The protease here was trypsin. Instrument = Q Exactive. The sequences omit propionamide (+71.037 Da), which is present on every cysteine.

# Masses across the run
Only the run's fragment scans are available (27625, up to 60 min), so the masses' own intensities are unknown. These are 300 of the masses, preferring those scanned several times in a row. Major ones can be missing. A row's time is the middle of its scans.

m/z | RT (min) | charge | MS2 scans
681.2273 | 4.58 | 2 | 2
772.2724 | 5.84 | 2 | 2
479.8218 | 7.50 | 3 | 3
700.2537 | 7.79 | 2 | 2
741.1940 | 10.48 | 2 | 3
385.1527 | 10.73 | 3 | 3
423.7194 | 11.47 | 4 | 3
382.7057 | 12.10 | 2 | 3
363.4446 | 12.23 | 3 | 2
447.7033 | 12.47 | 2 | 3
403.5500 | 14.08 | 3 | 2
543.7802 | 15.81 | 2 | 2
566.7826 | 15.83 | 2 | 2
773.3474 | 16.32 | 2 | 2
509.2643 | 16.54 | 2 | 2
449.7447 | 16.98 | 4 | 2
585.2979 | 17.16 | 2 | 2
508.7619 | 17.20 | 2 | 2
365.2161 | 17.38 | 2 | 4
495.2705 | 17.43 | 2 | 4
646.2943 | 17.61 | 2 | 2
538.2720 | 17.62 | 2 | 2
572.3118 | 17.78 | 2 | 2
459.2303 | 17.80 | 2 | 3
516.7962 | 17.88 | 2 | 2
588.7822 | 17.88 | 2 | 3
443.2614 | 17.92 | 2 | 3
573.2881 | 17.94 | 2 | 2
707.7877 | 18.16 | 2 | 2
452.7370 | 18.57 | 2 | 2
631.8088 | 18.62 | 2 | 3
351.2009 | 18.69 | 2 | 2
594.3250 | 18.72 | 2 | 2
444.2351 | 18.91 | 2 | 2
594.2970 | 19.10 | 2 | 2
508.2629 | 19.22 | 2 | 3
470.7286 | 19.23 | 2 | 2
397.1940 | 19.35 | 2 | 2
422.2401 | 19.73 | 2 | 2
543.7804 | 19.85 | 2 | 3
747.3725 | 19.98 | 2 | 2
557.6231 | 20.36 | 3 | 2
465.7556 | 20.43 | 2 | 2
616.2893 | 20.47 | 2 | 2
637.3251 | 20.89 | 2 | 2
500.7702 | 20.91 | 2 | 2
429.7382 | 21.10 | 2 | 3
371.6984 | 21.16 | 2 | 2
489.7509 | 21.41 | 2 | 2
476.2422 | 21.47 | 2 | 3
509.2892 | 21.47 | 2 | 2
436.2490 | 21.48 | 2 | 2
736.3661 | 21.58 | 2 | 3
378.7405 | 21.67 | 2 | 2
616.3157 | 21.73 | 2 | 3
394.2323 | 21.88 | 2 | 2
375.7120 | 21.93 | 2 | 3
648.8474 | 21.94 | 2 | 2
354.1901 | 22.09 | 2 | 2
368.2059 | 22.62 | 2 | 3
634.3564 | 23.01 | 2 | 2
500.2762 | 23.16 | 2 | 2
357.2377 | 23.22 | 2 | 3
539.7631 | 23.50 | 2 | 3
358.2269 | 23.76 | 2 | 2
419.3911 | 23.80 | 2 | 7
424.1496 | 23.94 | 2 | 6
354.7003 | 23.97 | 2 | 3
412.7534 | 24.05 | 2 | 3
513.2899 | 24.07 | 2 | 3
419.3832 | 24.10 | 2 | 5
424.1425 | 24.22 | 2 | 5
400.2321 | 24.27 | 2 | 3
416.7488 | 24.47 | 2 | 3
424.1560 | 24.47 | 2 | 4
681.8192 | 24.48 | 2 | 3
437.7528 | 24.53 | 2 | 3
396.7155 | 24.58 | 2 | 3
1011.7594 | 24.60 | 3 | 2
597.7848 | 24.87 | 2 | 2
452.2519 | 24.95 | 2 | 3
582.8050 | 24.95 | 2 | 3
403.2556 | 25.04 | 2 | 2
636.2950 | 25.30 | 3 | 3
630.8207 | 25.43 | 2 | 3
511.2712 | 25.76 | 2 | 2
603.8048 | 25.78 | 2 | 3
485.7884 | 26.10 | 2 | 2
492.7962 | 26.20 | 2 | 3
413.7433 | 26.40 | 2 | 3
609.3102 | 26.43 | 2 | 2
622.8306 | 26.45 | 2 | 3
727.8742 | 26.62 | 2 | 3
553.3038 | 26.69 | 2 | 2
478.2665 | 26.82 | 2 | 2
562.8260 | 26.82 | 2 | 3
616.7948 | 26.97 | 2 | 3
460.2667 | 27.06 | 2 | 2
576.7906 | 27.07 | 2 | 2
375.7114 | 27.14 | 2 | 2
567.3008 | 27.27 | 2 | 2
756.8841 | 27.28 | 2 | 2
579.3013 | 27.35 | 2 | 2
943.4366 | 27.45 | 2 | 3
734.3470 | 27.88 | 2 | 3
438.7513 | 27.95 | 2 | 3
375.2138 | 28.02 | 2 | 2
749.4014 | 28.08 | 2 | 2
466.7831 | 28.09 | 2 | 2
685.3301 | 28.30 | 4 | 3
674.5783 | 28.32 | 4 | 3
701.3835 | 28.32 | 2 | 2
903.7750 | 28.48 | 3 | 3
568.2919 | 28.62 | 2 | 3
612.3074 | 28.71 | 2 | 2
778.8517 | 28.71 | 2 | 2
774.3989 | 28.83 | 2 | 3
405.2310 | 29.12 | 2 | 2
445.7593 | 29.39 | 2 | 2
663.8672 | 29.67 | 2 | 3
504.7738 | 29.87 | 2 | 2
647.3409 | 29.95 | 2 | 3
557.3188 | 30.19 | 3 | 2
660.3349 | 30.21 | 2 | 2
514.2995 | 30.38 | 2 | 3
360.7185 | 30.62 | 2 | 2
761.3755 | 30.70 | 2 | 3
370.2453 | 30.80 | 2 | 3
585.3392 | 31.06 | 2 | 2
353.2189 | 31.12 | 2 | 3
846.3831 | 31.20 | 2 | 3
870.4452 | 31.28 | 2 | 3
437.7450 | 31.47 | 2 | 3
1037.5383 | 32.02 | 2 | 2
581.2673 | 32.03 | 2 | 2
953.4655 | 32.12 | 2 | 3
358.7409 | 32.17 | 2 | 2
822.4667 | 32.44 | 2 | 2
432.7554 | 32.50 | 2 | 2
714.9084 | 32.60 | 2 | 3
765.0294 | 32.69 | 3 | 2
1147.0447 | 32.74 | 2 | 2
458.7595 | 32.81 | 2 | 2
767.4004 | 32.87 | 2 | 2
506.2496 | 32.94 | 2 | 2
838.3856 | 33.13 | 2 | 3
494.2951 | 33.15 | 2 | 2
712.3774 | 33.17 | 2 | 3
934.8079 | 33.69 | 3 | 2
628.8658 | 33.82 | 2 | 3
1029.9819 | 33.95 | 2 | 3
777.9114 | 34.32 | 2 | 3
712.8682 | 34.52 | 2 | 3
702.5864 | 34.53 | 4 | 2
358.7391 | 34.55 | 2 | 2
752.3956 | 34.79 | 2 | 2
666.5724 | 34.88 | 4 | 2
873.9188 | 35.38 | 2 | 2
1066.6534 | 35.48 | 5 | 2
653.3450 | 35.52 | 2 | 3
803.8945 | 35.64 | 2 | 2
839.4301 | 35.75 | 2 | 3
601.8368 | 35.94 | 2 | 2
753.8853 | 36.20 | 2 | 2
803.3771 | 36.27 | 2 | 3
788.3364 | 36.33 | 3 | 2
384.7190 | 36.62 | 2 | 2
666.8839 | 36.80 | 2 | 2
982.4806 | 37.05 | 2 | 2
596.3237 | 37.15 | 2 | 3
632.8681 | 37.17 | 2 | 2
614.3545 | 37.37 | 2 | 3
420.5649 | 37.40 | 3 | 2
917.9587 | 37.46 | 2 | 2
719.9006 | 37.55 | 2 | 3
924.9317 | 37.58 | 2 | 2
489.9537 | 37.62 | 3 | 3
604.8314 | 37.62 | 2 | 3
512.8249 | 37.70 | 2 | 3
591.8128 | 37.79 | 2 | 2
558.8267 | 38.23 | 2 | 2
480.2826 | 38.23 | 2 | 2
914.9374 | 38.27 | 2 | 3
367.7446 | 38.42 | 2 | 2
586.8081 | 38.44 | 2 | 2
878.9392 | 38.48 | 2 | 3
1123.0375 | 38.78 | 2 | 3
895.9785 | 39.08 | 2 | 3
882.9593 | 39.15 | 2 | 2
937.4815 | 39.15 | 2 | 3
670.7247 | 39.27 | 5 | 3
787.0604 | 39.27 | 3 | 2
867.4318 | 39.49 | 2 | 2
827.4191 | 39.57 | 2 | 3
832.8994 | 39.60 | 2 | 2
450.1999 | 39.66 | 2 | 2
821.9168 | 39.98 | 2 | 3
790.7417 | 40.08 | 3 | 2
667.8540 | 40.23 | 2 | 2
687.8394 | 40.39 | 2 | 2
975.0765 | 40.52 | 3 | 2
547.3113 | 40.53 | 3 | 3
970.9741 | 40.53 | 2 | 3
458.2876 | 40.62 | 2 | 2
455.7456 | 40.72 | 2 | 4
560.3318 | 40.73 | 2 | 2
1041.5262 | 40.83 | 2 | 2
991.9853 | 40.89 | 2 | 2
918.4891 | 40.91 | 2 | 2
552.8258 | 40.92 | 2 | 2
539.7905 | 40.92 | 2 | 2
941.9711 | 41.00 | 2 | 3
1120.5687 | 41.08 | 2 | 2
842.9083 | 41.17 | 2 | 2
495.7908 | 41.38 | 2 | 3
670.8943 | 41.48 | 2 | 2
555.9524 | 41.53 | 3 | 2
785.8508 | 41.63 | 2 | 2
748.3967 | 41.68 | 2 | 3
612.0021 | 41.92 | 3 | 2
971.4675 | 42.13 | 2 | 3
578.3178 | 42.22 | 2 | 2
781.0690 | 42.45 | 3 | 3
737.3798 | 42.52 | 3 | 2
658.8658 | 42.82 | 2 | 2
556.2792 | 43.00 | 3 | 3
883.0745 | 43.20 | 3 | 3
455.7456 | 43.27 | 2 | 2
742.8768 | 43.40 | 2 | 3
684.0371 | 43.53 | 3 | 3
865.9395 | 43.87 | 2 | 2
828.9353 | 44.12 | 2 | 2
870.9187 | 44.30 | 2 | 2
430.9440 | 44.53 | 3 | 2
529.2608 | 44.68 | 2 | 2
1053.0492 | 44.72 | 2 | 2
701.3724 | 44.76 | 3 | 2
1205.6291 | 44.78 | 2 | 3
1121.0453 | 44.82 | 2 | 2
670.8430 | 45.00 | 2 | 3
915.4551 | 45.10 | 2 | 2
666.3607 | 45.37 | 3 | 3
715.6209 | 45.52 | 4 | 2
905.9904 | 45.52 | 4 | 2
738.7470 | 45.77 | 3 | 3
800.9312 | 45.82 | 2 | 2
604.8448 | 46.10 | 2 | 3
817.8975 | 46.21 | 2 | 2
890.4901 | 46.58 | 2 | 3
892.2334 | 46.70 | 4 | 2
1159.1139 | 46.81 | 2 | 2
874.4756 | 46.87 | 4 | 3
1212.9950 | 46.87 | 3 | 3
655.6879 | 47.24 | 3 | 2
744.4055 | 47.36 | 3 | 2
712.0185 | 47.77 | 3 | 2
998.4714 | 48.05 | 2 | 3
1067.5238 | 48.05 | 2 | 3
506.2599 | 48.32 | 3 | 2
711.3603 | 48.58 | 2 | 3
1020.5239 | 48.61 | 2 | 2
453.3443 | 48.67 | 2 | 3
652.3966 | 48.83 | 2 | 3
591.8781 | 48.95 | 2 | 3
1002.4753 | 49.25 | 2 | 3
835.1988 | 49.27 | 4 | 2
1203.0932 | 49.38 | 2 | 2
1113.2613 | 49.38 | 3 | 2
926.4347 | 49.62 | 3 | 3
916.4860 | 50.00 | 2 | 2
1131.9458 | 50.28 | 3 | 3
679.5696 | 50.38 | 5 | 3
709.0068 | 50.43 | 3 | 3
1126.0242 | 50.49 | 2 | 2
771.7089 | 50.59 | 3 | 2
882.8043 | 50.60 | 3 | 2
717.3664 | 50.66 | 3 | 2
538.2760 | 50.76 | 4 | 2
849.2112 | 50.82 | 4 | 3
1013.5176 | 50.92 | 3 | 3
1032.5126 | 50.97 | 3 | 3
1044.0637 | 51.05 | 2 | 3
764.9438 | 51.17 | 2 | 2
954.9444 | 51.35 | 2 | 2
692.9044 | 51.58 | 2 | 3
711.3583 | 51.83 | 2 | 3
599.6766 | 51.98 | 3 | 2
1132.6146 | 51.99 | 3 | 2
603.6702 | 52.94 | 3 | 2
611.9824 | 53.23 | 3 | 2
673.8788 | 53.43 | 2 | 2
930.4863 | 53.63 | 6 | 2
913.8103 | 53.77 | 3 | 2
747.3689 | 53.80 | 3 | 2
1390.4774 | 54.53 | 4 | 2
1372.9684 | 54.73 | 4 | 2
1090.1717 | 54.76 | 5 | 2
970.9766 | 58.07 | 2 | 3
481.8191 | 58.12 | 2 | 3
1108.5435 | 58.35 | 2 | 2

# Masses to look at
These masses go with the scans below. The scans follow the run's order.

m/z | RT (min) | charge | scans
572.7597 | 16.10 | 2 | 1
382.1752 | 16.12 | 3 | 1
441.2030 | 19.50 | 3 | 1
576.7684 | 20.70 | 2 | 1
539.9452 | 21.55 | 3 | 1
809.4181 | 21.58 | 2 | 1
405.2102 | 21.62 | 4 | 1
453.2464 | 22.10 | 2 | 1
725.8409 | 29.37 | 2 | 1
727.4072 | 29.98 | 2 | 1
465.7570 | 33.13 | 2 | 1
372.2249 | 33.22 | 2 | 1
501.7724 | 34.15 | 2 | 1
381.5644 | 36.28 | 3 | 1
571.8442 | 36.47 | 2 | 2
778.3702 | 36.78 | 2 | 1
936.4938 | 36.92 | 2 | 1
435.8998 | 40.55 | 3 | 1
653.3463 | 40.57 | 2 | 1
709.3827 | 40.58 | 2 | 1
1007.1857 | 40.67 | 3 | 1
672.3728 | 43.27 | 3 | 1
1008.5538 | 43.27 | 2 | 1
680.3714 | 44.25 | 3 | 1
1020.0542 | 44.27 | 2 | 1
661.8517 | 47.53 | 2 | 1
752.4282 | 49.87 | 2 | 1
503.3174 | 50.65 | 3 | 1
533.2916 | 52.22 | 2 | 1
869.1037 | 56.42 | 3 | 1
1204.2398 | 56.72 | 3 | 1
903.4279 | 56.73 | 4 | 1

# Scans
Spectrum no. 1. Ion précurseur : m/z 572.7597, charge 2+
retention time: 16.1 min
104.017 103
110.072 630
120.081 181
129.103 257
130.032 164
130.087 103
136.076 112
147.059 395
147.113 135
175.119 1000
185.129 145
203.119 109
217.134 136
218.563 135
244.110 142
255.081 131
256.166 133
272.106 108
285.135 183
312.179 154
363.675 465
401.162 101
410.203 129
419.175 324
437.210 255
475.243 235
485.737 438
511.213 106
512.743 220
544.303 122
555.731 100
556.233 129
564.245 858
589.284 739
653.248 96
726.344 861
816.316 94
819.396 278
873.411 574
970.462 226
Matches:
1. CPFHNYHR (near certain, 99%)
Peaks accounted for:
175.12  y1
312.18  y2
475.24  y3
589.28  y4
726.34  y5
363.68  y5^2+
873.41  y6
437.21  y6^2+
970.46  y7
485.74  y7^2+
272.11  b2
419.18  b3
556.23  b4
401.16  b3-H2O
653.25  b5-NH3
816.32  b6-NH3
147.06  a1
244.11  a2
564.25  precursor-NH3^2+
285.14  int. FH
110.07  imm(H)
120.08  imm(F)
136.08  imm(Y)

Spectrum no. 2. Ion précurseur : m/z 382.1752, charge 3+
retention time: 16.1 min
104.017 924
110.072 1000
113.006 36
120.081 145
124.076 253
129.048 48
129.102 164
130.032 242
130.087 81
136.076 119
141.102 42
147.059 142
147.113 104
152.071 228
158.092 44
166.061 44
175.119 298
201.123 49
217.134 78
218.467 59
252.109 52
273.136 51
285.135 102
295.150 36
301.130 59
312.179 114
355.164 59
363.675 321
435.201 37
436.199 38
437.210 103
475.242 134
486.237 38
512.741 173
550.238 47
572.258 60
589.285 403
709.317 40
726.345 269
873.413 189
Same neutral mass as scan 1, in a different charge state and at about the same time. Shared peaks include scan 1's y1, y2, y3, y4, y5, y5^2+, y6 and y6^2+.
Matches:
1. CPFHNYHR (near certain, 99%)
Peaks accounted for:
175.12  y1
312.18  y2
475.24  y3
589.29  y4
726.35  y5
363.68  y5^2+
873.41  y6
437.21  y6^2+
158.09  y1-NH3
572.26  y4-NH3
709.32  y5-NH3
355.16  y5-NH3^2+
147.06  a1
252.11  int. HN
273.14  int. YH-CO
285.14  int. FH
301.13  int. YH
110.07  imm(H)
120.08  imm(F)
136.08  imm(Y)

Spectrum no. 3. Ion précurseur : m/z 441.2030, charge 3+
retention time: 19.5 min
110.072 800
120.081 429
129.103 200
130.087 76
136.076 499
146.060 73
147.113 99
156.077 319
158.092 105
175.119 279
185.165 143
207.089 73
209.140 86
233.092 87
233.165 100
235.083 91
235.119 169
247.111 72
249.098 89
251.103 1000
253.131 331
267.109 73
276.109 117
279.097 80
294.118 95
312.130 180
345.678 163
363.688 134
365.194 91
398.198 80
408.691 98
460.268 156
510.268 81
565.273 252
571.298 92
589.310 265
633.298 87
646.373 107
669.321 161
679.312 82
Matches:
1. DYLNHNPTNPH (near certain, 99%)
Peaks accounted for:
156.08  y1
253.13  y2
565.27  y5
679.31  y6
408.69  y7^2+
279.10  b2
235.12  y2-H2O
251.10  a2
365.19  int. LNH
110.07  imm(H)
136.08  imm(Y)

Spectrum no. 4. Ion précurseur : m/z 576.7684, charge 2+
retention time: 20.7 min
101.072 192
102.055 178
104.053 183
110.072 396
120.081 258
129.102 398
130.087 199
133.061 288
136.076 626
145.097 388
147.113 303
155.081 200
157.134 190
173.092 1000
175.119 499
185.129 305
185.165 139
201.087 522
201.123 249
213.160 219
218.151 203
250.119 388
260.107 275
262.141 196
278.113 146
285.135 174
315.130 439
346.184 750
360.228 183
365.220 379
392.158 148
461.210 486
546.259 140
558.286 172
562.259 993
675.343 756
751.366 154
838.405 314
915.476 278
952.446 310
Matches:
1. AENYLTN[Deamidated]GNR (near certain, 98%)
Peaks accounted for:
175.12  y1
346.18  y3
461.21  y4
562.26  y5
675.34  y6
838.41  y7
952.45  y8
201.09  b2
315.13  b3
173.09  a2
250.12  int. NY-CO
278.11  int. NY
102.06  imm(E)
136.08  imm(Y)

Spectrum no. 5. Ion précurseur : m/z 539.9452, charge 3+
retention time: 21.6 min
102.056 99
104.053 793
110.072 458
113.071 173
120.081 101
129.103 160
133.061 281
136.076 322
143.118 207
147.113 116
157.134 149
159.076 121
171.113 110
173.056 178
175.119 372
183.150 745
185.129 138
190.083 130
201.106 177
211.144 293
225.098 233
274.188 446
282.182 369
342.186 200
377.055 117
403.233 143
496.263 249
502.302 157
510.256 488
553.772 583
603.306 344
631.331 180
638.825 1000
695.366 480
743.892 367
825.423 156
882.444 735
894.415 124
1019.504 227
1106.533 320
Matches:
1. MPIAVSHGEGHVEVR (near certain, 99%)
Peaks accounted for:
175.12  y1
274.19  y2
403.23  y3
502.30  y4
825.42  y7
882.44  y8
1019.50  y9
510.26  y9^2+
1106.53  y10
553.77  y10^2+
603.31  y11^2+
638.83  y12^2+
695.37  y13^2+
743.89  y14^2+
496.26  y14^3+
342.19  b3
201.11  a2
143.12  int. AV-CO
157.13  int. IA-CO
171.11  int. AV
183.15  int. PI-CO
185.13  int. IA
211.14  int. PI
225.10  int. SH
282.18  int. PIA
102.06  imm(E)
104.05  imm(M)
110.07  imm(H)

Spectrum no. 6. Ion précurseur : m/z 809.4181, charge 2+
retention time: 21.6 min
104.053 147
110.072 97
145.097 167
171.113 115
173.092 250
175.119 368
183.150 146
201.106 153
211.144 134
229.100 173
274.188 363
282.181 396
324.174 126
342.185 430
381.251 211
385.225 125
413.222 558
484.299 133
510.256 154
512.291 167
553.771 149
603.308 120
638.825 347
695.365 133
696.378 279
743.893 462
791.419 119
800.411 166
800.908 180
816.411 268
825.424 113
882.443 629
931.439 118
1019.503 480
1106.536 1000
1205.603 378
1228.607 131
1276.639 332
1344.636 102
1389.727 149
Same neutral mass as scan 5, in a different charge state and at about the same time. Shared peaks include that scan's y9, y9^2+, y10, y10^2+, y11^2+, y12^2+, y13^2+ and y14^2+.
Matches:
1. MPIAVSHGEGHVEVR (very likely, 90%)
Peaks accounted for:
175.12  y1
274.19  y2
696.38  y6
825.42  y7
882.44  y8
1019.50  y9
510.26  y9^2+
1106.54  y10
553.77  y10^2+
1205.60  y11
603.31  y11^2+
1276.64  y12
638.83  y12^2+
1389.73  y13
695.37  y13^2+
743.89  y14^2+
229.10  b2
342.19  b3
413.22  b4
512.29  b5
1344.64  b13
324.17  b3-H2O
201.11  a2
385.23  a4
484.30  a5
800.41  precursor-H2O^2+
171.11  int. AV
183.15  int. PI-CO
211.14  int. PI
282.18  int. PIA
381.25  int. PIAV
104.05  imm(M)
110.07  imm(H)
800.91  precursor-H2O^2+ iso1

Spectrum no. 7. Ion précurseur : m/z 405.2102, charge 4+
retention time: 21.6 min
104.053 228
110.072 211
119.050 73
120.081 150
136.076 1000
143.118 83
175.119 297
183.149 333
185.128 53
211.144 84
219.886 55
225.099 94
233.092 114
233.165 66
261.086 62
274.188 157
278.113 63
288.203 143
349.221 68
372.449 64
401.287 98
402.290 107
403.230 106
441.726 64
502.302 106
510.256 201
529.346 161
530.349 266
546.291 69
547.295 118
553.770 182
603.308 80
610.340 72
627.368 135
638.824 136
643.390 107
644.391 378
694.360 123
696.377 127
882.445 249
Same neutral mass as scan 5, in a different charge state and at about the same time. Recurring here: scan 5's y2, y3, y4, y8, y9^2+, y10^2+, y11^2+ and y12^2+.
Matches:
1. MPIAVSHGEGHVEVR (near certain, 99%)
Peaks accounted for:
175.12  y1
274.19  y2
403.23  y3
502.30  y4
696.38  y6
882.45  y8
441.73  y8^2+
510.26  y9^2+
553.77  y10^2+
603.31  y11^2+
638.82  y12^2+
372.45  y14^4+
104.05  imm(M)
110.07  imm(H)

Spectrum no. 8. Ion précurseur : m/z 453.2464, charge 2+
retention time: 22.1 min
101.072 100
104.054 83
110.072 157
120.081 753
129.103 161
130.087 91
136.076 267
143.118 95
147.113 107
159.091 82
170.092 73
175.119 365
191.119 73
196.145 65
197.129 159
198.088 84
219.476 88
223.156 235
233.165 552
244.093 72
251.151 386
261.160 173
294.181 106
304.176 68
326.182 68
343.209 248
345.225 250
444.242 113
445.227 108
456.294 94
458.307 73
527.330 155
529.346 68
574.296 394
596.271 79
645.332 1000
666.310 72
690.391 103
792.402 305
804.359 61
Matches:
1. IFAGGDAVR (very likely, 85%)
Peaks accounted for:
175.12  y1
345.23  y3
574.30  y6
645.33  y7
792.40  y8
261.16  b2
233.17  a2
444.24  precursor-H2O^2+
244.09  int. GDA
120.08  imm(F)

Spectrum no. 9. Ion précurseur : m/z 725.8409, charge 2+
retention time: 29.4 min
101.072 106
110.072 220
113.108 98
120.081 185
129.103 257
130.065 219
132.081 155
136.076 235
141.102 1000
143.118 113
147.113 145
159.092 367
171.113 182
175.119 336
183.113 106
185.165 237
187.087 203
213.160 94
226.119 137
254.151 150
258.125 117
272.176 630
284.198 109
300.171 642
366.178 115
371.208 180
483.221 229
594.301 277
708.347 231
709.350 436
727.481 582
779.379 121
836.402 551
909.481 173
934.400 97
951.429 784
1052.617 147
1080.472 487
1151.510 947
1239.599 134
Matches:
1. IWAEN[Deamidated]GANGGASFR (near certain, 99%)
Peaks accounted for:
175.12  y1
594.30  y6
708.35  y7
779.38  y8
836.40  y9
951.43  y10
1080.47  y11
1151.51  y12
300.17  b2
371.21  b3
934.40  y10-NH3
272.18  a2
258.13  int. WA
120.08  imm(F)
159.09  imm(W)

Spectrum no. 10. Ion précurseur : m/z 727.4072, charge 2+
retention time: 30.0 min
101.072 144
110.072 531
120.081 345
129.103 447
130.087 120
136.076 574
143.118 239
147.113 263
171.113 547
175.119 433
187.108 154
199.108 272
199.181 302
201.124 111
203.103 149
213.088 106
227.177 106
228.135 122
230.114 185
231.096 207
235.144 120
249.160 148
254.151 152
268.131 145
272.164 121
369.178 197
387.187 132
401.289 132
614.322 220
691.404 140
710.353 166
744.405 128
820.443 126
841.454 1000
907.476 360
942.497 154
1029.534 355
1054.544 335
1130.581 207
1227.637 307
Matches:
1. LIPTSTPGVEIGNR (near certain, 99%)
Peaks accounted for:
175.12  y1
744.41  y7
841.45  y8
942.50  y9
1029.53  y10
1130.58  y11
1227.64  y12
614.32  y12^2+
227.18  b2
199.18  a2
254.15  int. PGV
387.19  int. PTST

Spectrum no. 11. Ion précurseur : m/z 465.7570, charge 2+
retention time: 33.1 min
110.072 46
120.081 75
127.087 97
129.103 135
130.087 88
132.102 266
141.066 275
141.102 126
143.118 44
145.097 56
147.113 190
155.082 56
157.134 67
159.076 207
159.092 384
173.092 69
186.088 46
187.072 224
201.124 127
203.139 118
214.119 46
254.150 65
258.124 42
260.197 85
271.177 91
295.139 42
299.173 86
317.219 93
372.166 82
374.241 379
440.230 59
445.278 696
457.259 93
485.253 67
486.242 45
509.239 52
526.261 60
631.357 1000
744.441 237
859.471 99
Matches:
1. ADIWAGGLK (near certain, 99%)
Peaks accounted for:
147.11  y1
260.20  y2
317.22  y3
374.24  y4
445.28  y5
631.36  y6
744.44  y7
859.47  y8
187.07  b2
129.10  y1-H2O
130.09  y1-NH3
159.08  a2
186.09  int. AGG
258.12  int. WA
299.17  int. AGGL
372.17  int. WAGG
159.09  imm(W)

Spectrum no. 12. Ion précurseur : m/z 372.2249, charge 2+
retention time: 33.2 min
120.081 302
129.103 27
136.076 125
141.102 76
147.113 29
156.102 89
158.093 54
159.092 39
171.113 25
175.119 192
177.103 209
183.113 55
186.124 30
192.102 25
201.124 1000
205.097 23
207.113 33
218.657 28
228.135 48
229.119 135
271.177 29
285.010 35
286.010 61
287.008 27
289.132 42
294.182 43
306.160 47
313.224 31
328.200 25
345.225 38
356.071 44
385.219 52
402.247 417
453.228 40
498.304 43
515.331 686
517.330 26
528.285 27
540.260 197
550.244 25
Matches:
1. DILGGLR (very likely, 90%)
Peaks accounted for:
175.12  y1
345.23  y3
402.25  y4
515.33  y5
229.12  b2
158.09  y1-NH3
271.18  y2-NH3
328.20  y3-NH3
385.22  y4-NH3
498.30  y5-NH3
201.12  a2
171.11  int. LG
228.14  int. LGG

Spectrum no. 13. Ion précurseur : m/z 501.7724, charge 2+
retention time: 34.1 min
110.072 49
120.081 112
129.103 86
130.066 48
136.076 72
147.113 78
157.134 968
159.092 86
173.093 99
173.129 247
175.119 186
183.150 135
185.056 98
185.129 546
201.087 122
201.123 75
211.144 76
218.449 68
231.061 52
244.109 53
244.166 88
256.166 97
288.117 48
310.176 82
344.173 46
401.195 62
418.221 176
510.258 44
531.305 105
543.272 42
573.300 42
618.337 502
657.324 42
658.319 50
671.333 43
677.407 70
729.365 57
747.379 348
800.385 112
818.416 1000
Matches:
1. ALAESLGWR (near certain, 99%)
Peaks accounted for:
175.12  y1
418.22  y3
531.31  y4
618.34  y5
747.38  y6
818.42  y7
185.13  b2
256.17  b3
344.17  y2-NH3
401.20  y3-NH3
729.37  y6-H2O
157.13  a2
173.09  int. AE-CO
173.13  int. SL-CO
201.09  int. AE
201.12  int. SL
244.11  int. GW
288.12  int. AES
159.09  imm(W)

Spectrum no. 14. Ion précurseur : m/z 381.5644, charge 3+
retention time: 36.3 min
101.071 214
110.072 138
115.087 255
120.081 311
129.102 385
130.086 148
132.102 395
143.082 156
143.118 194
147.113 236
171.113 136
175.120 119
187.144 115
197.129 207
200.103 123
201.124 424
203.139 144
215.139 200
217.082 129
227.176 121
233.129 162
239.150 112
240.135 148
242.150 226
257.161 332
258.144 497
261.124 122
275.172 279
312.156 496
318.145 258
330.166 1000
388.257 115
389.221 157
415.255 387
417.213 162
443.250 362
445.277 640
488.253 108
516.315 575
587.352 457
Matches:
1. LTDILAAGLQK (near certain, 99%)
Peaks accounted for:
147.11  y1
275.17  y2
388.26  y3
445.28  y4
516.32  y5
587.35  y6
215.14  b2
330.17  b3
443.25  b4
129.10  y1-H2O
130.09  y1-NH3
257.16  y2-H2O
258.14  y2-NH3
197.13  b2-H2O
312.16  b3-H2O
187.14  a2
415.26  a4
115.09  int. AA-CO
143.08  int. AA
143.12  int. GL-CO
171.11  int. GL
200.10  int. AAG
217.08  int. TD
227.18  int. IL
242.15  int. LQ
101.07  imm(Q)

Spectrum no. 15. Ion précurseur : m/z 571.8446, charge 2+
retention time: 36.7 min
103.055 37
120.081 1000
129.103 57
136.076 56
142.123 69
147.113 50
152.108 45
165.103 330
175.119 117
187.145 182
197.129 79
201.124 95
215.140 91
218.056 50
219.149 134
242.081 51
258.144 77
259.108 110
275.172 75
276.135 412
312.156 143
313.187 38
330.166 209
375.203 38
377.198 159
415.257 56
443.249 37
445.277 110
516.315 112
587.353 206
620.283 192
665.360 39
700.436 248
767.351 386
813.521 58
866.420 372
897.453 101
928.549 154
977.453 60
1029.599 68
Same neutral mass as scan 14, at another charge and at about the same time. The peaks in common include scan 14's b2, b3, b4, y1, y2, y4, y5 and y6.
Matches:
1. LTDILAAGLQK (near certain, 99%)
Peaks accounted for:
147.11  y1
275.17  y2
445.28  y4
516.32  y5
587.35  y6
700.44  y7
813.52  y8
928.55  y9
1029.60  y10
215.14  b2
330.17  b3
443.25  b4
129.10  y1-H2O
258.14  y2-NH3
197.13  b2-H2O
312.16  b3-H2O
187.15  a2
415.26  a4
313.19  int. LAAG
Likely co-fragmented peptide: FQVFGADAMR [z=2] - y1 175.12, b2 276.14, b3 375.20, y3 377.20, y6 620.28, y7 767.35, y8 866.42

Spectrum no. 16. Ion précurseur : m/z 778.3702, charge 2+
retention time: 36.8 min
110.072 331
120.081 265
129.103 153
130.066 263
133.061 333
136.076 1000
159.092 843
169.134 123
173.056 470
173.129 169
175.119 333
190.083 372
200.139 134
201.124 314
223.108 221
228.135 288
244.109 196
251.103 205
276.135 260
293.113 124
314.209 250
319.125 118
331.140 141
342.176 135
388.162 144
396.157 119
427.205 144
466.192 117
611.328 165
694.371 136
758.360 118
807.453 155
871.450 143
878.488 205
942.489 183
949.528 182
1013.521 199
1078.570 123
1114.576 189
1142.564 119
Matches:
1. YSYEAALM[Oxidation]ALHDR (very likely, 90%)
Peaks accounted for:
175.12  y1
427.21  y3
611.33  y5
758.36  y6
871.45  y7
942.49  y8
1013.52  y9
1142.56  y10
251.10  b2
807.45  y7-CH4SO
878.49  y8-CH4SO
949.53  y9-CH4SO
1078.57  y10-CH4SO
396.16  b3-H2O
223.11  a2
110.07  imm(H)
136.08  imm(Y)

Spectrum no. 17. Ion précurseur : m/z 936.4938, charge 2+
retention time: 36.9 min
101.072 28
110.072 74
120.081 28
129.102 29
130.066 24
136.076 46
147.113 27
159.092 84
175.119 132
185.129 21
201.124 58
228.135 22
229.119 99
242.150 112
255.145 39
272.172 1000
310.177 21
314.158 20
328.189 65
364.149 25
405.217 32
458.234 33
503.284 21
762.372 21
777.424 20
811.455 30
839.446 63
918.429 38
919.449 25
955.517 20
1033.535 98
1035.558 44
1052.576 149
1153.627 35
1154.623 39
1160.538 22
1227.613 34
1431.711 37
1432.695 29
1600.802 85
Matches:
1. EVVIGFGHPVYTVSDPR (very likely, 90%)
Peaks accounted for:
175.12  y1
272.17  y2
1033.54  y9
1227.61  y11
1431.71  y13
229.12  b2
328.19  b3
839.45  b8
1035.56  b10
1600.80  b15
255.15  y2-NH3
919.45  y8-NH3
310.18  b3-H2O
201.12  a2
110.07  imm(H)
120.08  imm(F)
136.08  imm(Y)

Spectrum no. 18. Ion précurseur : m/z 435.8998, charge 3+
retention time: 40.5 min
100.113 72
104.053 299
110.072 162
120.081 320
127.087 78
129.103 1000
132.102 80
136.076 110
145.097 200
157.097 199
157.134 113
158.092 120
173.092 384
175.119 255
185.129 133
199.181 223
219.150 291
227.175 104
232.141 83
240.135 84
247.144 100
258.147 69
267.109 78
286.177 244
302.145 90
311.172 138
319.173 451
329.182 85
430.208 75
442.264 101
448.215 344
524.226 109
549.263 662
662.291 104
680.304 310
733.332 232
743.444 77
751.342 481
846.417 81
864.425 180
Matches:
1. GVTALIAMTESGR (near certain, 99%)
Peaks accounted for:
175.12  y1
232.14  y2
319.17  y3
448.22  y4
549.26  y5
680.30  y6
751.34  y7
864.43  y8
157.10  b2
258.15  b3
329.18  b4
442.26  b5
158.09  y1-NH3
302.15  y3-NH3
430.21  y4-H2O
662.29  y6-H2O
733.33  y7-H2O
846.42  y8-H2O
240.14  b3-H2O
311.17  b4-H2O
129.10  a2
145.10  int. TA-CO
157.13  int. AL-CO
173.09  int. TA
185.13  int. AL
199.18  int. LI-CO
227.18  int. LI
286.18  int. TAL
104.05  imm(M)

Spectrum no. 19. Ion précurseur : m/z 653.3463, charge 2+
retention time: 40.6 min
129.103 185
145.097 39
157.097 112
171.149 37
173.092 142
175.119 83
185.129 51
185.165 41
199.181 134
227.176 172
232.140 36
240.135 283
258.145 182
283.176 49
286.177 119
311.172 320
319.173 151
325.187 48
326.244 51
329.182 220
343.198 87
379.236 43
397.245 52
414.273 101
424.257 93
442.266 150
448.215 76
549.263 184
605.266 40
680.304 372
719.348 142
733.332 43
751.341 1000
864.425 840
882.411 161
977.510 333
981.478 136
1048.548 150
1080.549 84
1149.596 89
Same neutral mass as scan 18, in a different charge state and at about the same time. Shared peaks include that scan's y1, y2, y3, y4, y5, y6, y7 and y8.
Matches:
1. GVTALIAMTESGR (near certain, 99%)
Peaks accounted for:
175.12  y1
232.14  y2
319.17  y3
448.22  y4
549.26  y5
680.30  y6
751.34  y7
864.43  y8
977.51  y9
1048.55  y10
1149.60  y11
157.10  b2
258.15  b3
329.18  b4
442.27  b5
733.33  y7-H2O
240.14  b3-H2O
311.17  b4-H2O
424.26  b5-H2O
129.10  a2
414.27  a5
145.10  int. TA-CO
173.09  int. TA
185.13  int. AL
199.18  int. LI-CO
227.18  int. LI
286.18  int. TAL

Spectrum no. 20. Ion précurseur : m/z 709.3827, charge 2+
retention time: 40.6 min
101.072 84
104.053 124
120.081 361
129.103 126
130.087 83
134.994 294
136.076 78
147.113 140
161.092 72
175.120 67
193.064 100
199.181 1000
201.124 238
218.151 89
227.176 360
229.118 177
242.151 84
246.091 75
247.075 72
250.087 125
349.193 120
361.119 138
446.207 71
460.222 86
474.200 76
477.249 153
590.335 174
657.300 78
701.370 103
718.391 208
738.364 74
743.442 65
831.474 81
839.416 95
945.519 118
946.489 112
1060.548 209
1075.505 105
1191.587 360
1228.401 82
Matches:
1. LIMDNIQLQMAK (near certain, 99%)
Peaks accounted for:
147.11  y1
218.15  y2
349.19  y3
477.25  y4
590.34  y5
718.39  y6
831.47  y7
945.52  y8
1060.55  y9
1191.59  y10
227.18  b2
129.10  y1-H2O
130.09  y1-NH3
201.12  y2-NH3
460.22  y4-NH3
701.37  y6-NH3
199.18  a2
242.15  int. IQ
247.08  int. MD
361.12  int. MDN
474.20  int. IMDN
101.07  imm(Q)
104.05  imm(M)

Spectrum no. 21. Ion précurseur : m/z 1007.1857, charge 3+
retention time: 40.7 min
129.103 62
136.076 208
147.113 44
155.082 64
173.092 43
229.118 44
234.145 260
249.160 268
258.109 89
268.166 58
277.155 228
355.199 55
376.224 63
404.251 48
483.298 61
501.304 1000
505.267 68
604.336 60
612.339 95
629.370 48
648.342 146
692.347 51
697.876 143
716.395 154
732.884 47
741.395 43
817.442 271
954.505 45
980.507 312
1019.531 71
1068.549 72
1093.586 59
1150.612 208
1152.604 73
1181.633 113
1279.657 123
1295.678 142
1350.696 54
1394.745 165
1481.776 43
Matches:
1. YIVEVVNHNLNVSSTAEGLYTSQPGISK (near certain, 99%)
Peaks accounted for:
147.11  y1
234.15  y2
404.25  y4
501.30  y5
716.40  y7
980.51  y9
1093.59  y10
1150.61  y11
1279.66  y12
1350.70  y13
277.16  b2
376.22  b3
505.27  b4
604.34  b5
817.44  b7
954.51  b8
1068.55  b9
1181.63  b10
1295.68  b11
648.34  b11^2+
1394.75  b12
697.88  b12^2+
1481.78  b13
741.40  b13^2+
129.10  y1-H2O
483.30  y5-H2O
612.34  y6-NH3
732.88  b13-NH3^2+
249.16  a2
155.08  int. PG
173.09  int. TA
229.12  int. VE
258.11  int. AEG
268.17  int. PGI
355.20  int. PGIS
136.08  imm(Y)

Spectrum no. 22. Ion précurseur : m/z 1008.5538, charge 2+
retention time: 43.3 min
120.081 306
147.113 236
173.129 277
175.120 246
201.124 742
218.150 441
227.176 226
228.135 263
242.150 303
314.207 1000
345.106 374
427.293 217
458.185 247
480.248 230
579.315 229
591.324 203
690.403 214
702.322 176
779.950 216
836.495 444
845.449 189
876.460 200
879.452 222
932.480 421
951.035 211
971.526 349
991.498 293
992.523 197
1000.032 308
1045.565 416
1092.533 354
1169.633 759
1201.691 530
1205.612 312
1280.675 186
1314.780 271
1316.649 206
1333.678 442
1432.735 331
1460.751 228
Matches:
1. SLLLQYQPSHVAVVFDAK at M+1 (near certain, 98%)
Peaks accounted for:
147.11  y1
218.15  y2
480.25  y4
579.32  y5
1169.63  y11
1460.75  y13
201.12  b2
314.21  b3
427.29  b4
1280.68  y12-NH3
173.13  a2
591.32  int. PSHVAV
120.08  imm(F)

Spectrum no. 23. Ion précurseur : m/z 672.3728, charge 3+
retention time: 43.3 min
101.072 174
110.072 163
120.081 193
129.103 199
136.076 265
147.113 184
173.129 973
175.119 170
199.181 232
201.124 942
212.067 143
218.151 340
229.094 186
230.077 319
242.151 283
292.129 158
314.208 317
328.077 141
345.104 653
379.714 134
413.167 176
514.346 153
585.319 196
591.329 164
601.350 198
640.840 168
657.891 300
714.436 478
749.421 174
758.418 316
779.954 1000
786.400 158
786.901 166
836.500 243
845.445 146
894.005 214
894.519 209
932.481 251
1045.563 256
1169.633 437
Matches:
1. SLLLQYQPSHVAVVFDAK (very likely, 90%)
Peaks accounted for:
147.11  y1
218.15  y2
749.42  y7
1169.63  y11
585.32  y11^2+
201.12  b2
314.21  b3
129.10  y1-H2O
640.84  y12-NH3^2+
786.40  y14-NH3^2+
173.13  a2
591.33  int. PSHVAV
101.07  imm(Q)
110.07  imm(H)
120.08  imm(F)
136.08  imm(Y)
786.90  y14-NH3^2+ iso1

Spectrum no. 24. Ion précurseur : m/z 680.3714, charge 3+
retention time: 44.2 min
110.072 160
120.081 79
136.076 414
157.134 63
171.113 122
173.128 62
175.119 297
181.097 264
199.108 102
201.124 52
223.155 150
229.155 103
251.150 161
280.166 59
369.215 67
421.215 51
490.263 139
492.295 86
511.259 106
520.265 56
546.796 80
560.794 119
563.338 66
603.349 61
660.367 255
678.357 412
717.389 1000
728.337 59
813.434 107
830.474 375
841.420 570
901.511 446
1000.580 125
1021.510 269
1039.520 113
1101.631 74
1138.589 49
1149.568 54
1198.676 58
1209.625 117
Matches:
1. HIAGLADYPTVAIGGISIDR (near certain, 99%)
Peaks accounted for:
175.12  y1
490.26  y4
603.35  y5
660.37  y6
717.39  y7
830.47  y8
901.51  y9
1000.58  y10
1101.63  y11
1198.68  y12
251.15  b2
492.30  b5
678.36  b7
841.42  b8
421.22  b8^2+
1039.52  b10
520.27  b10^2+
1138.59  b11
1209.63  b12
1021.51  b10-H2O
511.26  b10-H2O^2+
560.79  b11-H2O^2+
223.16  a2
171.11  int. GL
173.13  int. TV-CO
181.10  int. PT-H2O
199.11  int. PT
201.12  int. TV
369.22  int. PTVA
110.07  imm(H)
136.08  imm(Y)

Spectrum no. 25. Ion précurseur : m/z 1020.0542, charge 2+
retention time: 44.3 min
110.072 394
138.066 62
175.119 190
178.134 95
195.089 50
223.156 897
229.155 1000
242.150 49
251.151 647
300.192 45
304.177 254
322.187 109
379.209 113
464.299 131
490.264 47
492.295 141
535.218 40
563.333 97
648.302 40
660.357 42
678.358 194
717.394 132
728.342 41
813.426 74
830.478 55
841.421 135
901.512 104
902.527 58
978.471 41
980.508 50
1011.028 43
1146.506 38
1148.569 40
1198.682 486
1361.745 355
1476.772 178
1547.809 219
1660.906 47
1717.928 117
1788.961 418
The same neutral mass as scan 24, at another charge and at about the same time. Shared peaks include scan 24's b7, b8, y1, y4, y7, y8, y9 and y12.
Matches:
1. HIAGLADYPTVAIGGISIDR (near certain, 99%)
Peaks accounted for:
175.12  y1
490.26  y4
717.39  y7
830.48  y8
901.51  y9
1198.68  y12
1361.75  y13
1476.77  y14
1547.81  y15
1660.91  y16
1717.93  y17
1788.96  y18
251.15  b2
322.19  b3
379.21  b4
492.30  b5
563.33  b6
678.36  b7
841.42  b8
304.18  b3-H2O
223.16  a2
464.30  a5
813.43  a8
242.15  int. IAG
110.07  imm(H)

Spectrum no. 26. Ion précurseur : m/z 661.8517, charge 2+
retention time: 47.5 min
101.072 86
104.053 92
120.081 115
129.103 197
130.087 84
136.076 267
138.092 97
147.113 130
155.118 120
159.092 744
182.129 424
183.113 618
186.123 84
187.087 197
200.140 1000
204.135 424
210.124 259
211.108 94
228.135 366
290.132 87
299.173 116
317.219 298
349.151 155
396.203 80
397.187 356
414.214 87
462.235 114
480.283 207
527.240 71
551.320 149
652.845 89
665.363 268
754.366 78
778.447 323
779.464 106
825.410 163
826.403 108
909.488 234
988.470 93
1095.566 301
Matches:
1. QVWMLNAYLGK (near certain, 99%)
Peaks accounted for:
147.11  y1
204.14  y2
317.22  y3
480.28  y4
551.32  y5
665.36  y6
778.45  y7
909.49  y8
1095.57  y9
228.14  b2
414.21  b3
129.10  y1-H2O
130.09  y1-NH3
186.12  y2-H2O
210.12  b2-H2O
211.11  b2-NH3
396.20  b3-H2O
397.19  b3-NH3
527.24  b4-H2O
754.37  b6-H2O
825.41  b7-H2O
988.47  b8-H2O
101.07  a1
200.14  a2
652.85  precursor-H2O^2+
299.17  int. LNA
349.15  int. NAY
462.24  int. LNAY
104.05  imm(M)
136.08  imm(Y)
159.09  imm(W)

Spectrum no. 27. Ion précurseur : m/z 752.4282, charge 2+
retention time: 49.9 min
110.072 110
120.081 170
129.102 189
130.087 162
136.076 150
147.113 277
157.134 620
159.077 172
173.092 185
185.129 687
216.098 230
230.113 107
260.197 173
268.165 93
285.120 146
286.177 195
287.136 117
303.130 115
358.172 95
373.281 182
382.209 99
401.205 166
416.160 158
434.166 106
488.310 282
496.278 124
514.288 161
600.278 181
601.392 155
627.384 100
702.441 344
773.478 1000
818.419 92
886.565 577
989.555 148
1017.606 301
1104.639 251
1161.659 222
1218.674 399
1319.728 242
Matches:
1. LATGGSMIATIDLLK (near certain, 99%)
Peaks accounted for:
147.11  y1
260.20  y2
373.28  y3
488.31  y4
601.39  y5
702.44  y6
773.48  y7
886.57  y8
1017.61  y9
1104.64  y10
1161.66  y11
1218.67  y12
1319.73  y13
185.13  b2
286.18  b3
129.10  y1-H2O
130.09  y1-NH3
268.17  b3-H2O
382.21  b5-H2O
600.28  b7-H2O
157.13  a2
159.08  int. TG
173.09  int. AT
216.10  int. TGG
230.11  int. ATG
287.14  int. ATGG
303.13  int. TGGS
401.21  int. ATID

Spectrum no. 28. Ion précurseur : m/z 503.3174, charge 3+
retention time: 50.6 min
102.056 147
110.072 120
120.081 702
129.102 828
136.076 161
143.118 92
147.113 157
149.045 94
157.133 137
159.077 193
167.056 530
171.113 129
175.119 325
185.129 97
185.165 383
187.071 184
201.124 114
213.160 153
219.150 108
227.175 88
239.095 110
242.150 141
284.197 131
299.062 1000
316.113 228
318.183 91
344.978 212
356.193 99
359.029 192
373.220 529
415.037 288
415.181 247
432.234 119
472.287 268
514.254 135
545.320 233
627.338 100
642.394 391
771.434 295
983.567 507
Matches:
1. VLALKPDLILAWR (near certain, 99%)
Peaks accounted for:
175.12  y1
432.23  y3
545.32  y4
983.57  y8
213.16  b2
284.20  b3
185.17  a2
Likely co-fragmented peptide: DAEVVLIEGLVPTR [z=3] - b2 187.07, b3 316.11, y3 373.22, b4 415.18, y4 472.29, b5 514.25, b6 627.34, y6 642.39, y7 771.43

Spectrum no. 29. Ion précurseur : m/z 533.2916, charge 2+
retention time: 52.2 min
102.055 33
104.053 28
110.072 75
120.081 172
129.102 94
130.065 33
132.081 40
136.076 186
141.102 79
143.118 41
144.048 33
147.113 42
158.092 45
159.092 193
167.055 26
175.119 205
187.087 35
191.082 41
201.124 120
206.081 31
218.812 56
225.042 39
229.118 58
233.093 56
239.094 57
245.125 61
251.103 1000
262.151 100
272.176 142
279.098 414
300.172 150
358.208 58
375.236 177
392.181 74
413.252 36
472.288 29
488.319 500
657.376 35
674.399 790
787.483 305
Matches:
1. DYLWILSR (near certain, 99%)
Peaks accounted for:
175.12  y1
262.15  y2
375.24  y3
488.32  y4
674.40  y5
787.48  y6
279.10  b2
392.18  b3
158.09  y1-NH3
245.13  y2-NH3
358.21  y3-NH3
657.38  y5-NH3
251.10  a2
201.12  int. LS
272.18  int. LW-CO
300.17  int. LW
413.25  int. LWI
136.08  imm(Y)
159.09  imm(W)

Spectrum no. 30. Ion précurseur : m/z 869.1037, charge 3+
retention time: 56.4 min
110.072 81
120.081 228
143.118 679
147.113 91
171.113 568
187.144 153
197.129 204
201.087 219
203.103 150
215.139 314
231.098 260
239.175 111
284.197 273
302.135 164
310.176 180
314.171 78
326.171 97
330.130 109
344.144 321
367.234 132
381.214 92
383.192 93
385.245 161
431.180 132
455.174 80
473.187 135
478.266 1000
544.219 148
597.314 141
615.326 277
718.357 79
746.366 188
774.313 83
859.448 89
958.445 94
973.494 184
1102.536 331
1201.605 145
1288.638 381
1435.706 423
Matches:
1. GLLTEAELDDIFSVENLMHPAYK (near certain, 99%)
Peaks accounted for:
147.11  y1
310.18  y2
381.21  y3
478.27  y4
615.33  y5
746.37  y6
859.45  y7
973.49  y8
1102.54  y9
1201.61  y10
1288.64  y11
1435.71  y12
718.36  y12^2+
171.11  b2
284.20  b3
385.25  b4
367.23  b4-H2O
143.12  a2
187.14  int. LT-CO
197.13  int. LT-H2O
201.09  int. EA
203.10  int. TE-CO
215.14  int. LT
231.10  int. TE
302.14  int. TEA
314.17  int. AEL
330.13  int. EAE
344.14  int. LDD
431.18  int. TEAE
473.19  int. ELDD
110.07  imm(H)
120.08  imm(F)

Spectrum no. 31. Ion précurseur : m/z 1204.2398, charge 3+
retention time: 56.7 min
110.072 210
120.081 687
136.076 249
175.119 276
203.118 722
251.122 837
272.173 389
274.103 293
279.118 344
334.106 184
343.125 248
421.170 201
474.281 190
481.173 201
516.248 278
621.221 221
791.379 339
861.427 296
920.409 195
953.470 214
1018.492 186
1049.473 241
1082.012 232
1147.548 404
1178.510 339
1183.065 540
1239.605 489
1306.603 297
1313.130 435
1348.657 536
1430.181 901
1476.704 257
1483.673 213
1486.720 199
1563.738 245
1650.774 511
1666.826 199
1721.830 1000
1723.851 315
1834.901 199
Matches:
1. FMSDASIYAFLAMQEAIASSGLKEEEYQNNPR (near certain, 99%)
Peaks accounted for:
175.12  y1
272.17  y2
791.38  y6
920.41  y7
1049.47  y8
1178.51  y9
1306.60  y10
1476.70  y12
1563.74  y13
1650.77  y14
1721.83  y15
1834.90  y16
953.47  y17^2+
1082.01  y19^2+
1147.55  y20^2+
1183.07  y21^2+
1239.61  y22^2+
1313.13  y23^2+
1348.66  y24^2+
1430.18  y25^2+
1486.72  y26^2+
279.12  b2
481.17  b4
1483.67  b27-NH3^2+
251.12  a2
274.10  int. SDA
334.11  int. MSD
421.17  int. EYQ
120.08  imm(F)
136.08  imm(Y)

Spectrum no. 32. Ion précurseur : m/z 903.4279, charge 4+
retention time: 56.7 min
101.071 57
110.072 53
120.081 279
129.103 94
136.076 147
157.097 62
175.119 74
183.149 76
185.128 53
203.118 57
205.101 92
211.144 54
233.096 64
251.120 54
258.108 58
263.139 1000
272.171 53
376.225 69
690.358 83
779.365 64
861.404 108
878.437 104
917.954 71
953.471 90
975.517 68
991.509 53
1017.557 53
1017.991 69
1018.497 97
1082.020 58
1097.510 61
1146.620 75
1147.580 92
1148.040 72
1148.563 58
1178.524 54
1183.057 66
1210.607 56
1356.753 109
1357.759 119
The same neutral mass as scan 31, at another charge and at about the same time. The peaks in common include that scan's y1, y2, y17^2+, y19^2+ and y21^2+.
Matches:
1. FMSDASIYAFLAMQEAIASSGLKEEEYQNNPR (very likely, 90%)
Peaks accounted for:
175.12  y1
272.17  y2
861.40  y15^2+
917.95  y16^2+
953.47  y17^2+
1017.99  y18^2+
1082.02  y19^2+
1183.06  y21^2+
251.12  a2
101.07  imm(Q)
120.08  imm(F)
136.08  imm(Y)
1018.50  y18^2+ iso1

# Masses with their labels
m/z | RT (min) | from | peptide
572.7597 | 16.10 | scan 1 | CPFHNYHR
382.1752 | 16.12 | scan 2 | CPFHNYHR
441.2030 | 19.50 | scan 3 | DYLNHNPTNPH
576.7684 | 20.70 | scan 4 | AENYLTN[Deamidated]GNR
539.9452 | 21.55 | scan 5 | MPIAVSHGEGHVEVR
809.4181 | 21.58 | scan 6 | MPIAVSHGEGHVEVR
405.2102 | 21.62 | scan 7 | MPIAVSHGEGHVEVR
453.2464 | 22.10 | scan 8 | IFAGGDAVR
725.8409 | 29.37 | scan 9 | IWAEN[Deamidated]GANGGASFR
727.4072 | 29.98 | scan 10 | LIPTSTPGVEIGNR
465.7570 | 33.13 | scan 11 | ADIWAGGLK
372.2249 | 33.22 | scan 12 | DILGGLR
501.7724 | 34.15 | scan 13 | ALAESLGWR
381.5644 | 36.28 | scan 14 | LTDILAAGLQK
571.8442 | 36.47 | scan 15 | LTDILAAGLQK
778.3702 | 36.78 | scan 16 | YSYEAALM[Oxidation]ALHDR
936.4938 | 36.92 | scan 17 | EVVIGFGHPVYTVSDPR
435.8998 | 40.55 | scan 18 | GVTALIAMTESGR
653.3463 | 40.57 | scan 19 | GVTALIAMTESGR
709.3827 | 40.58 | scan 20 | LIMDNIQLQMAK
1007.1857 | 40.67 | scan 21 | YIVEVVNHNLNVSSTAEGLYTSQPGISK
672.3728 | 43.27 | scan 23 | SLLLQYQPSHVAVVFDAK
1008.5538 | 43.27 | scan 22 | SLLLQYQPSHVAVVFDAK at M+1
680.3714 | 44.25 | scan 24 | HIAGLADYPTVAIGGISIDR
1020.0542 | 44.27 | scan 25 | HIAGLADYPTVAIGGISIDR
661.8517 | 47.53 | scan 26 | QVWMLNAYLGK
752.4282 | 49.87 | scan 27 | LATGGSMIATIDLLK
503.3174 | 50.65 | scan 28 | VLALKPDLILAWR
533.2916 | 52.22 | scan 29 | DYLWILSR
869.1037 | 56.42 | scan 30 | GLLTEAELDDIFSVENLMHPAYK
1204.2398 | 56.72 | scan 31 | FMSDASIYAFLAMQEAIASSGLKEEEYQNNPR
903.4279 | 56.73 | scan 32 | FMSDASIYAFLAMQEAIASSGLKEEEYQNNPR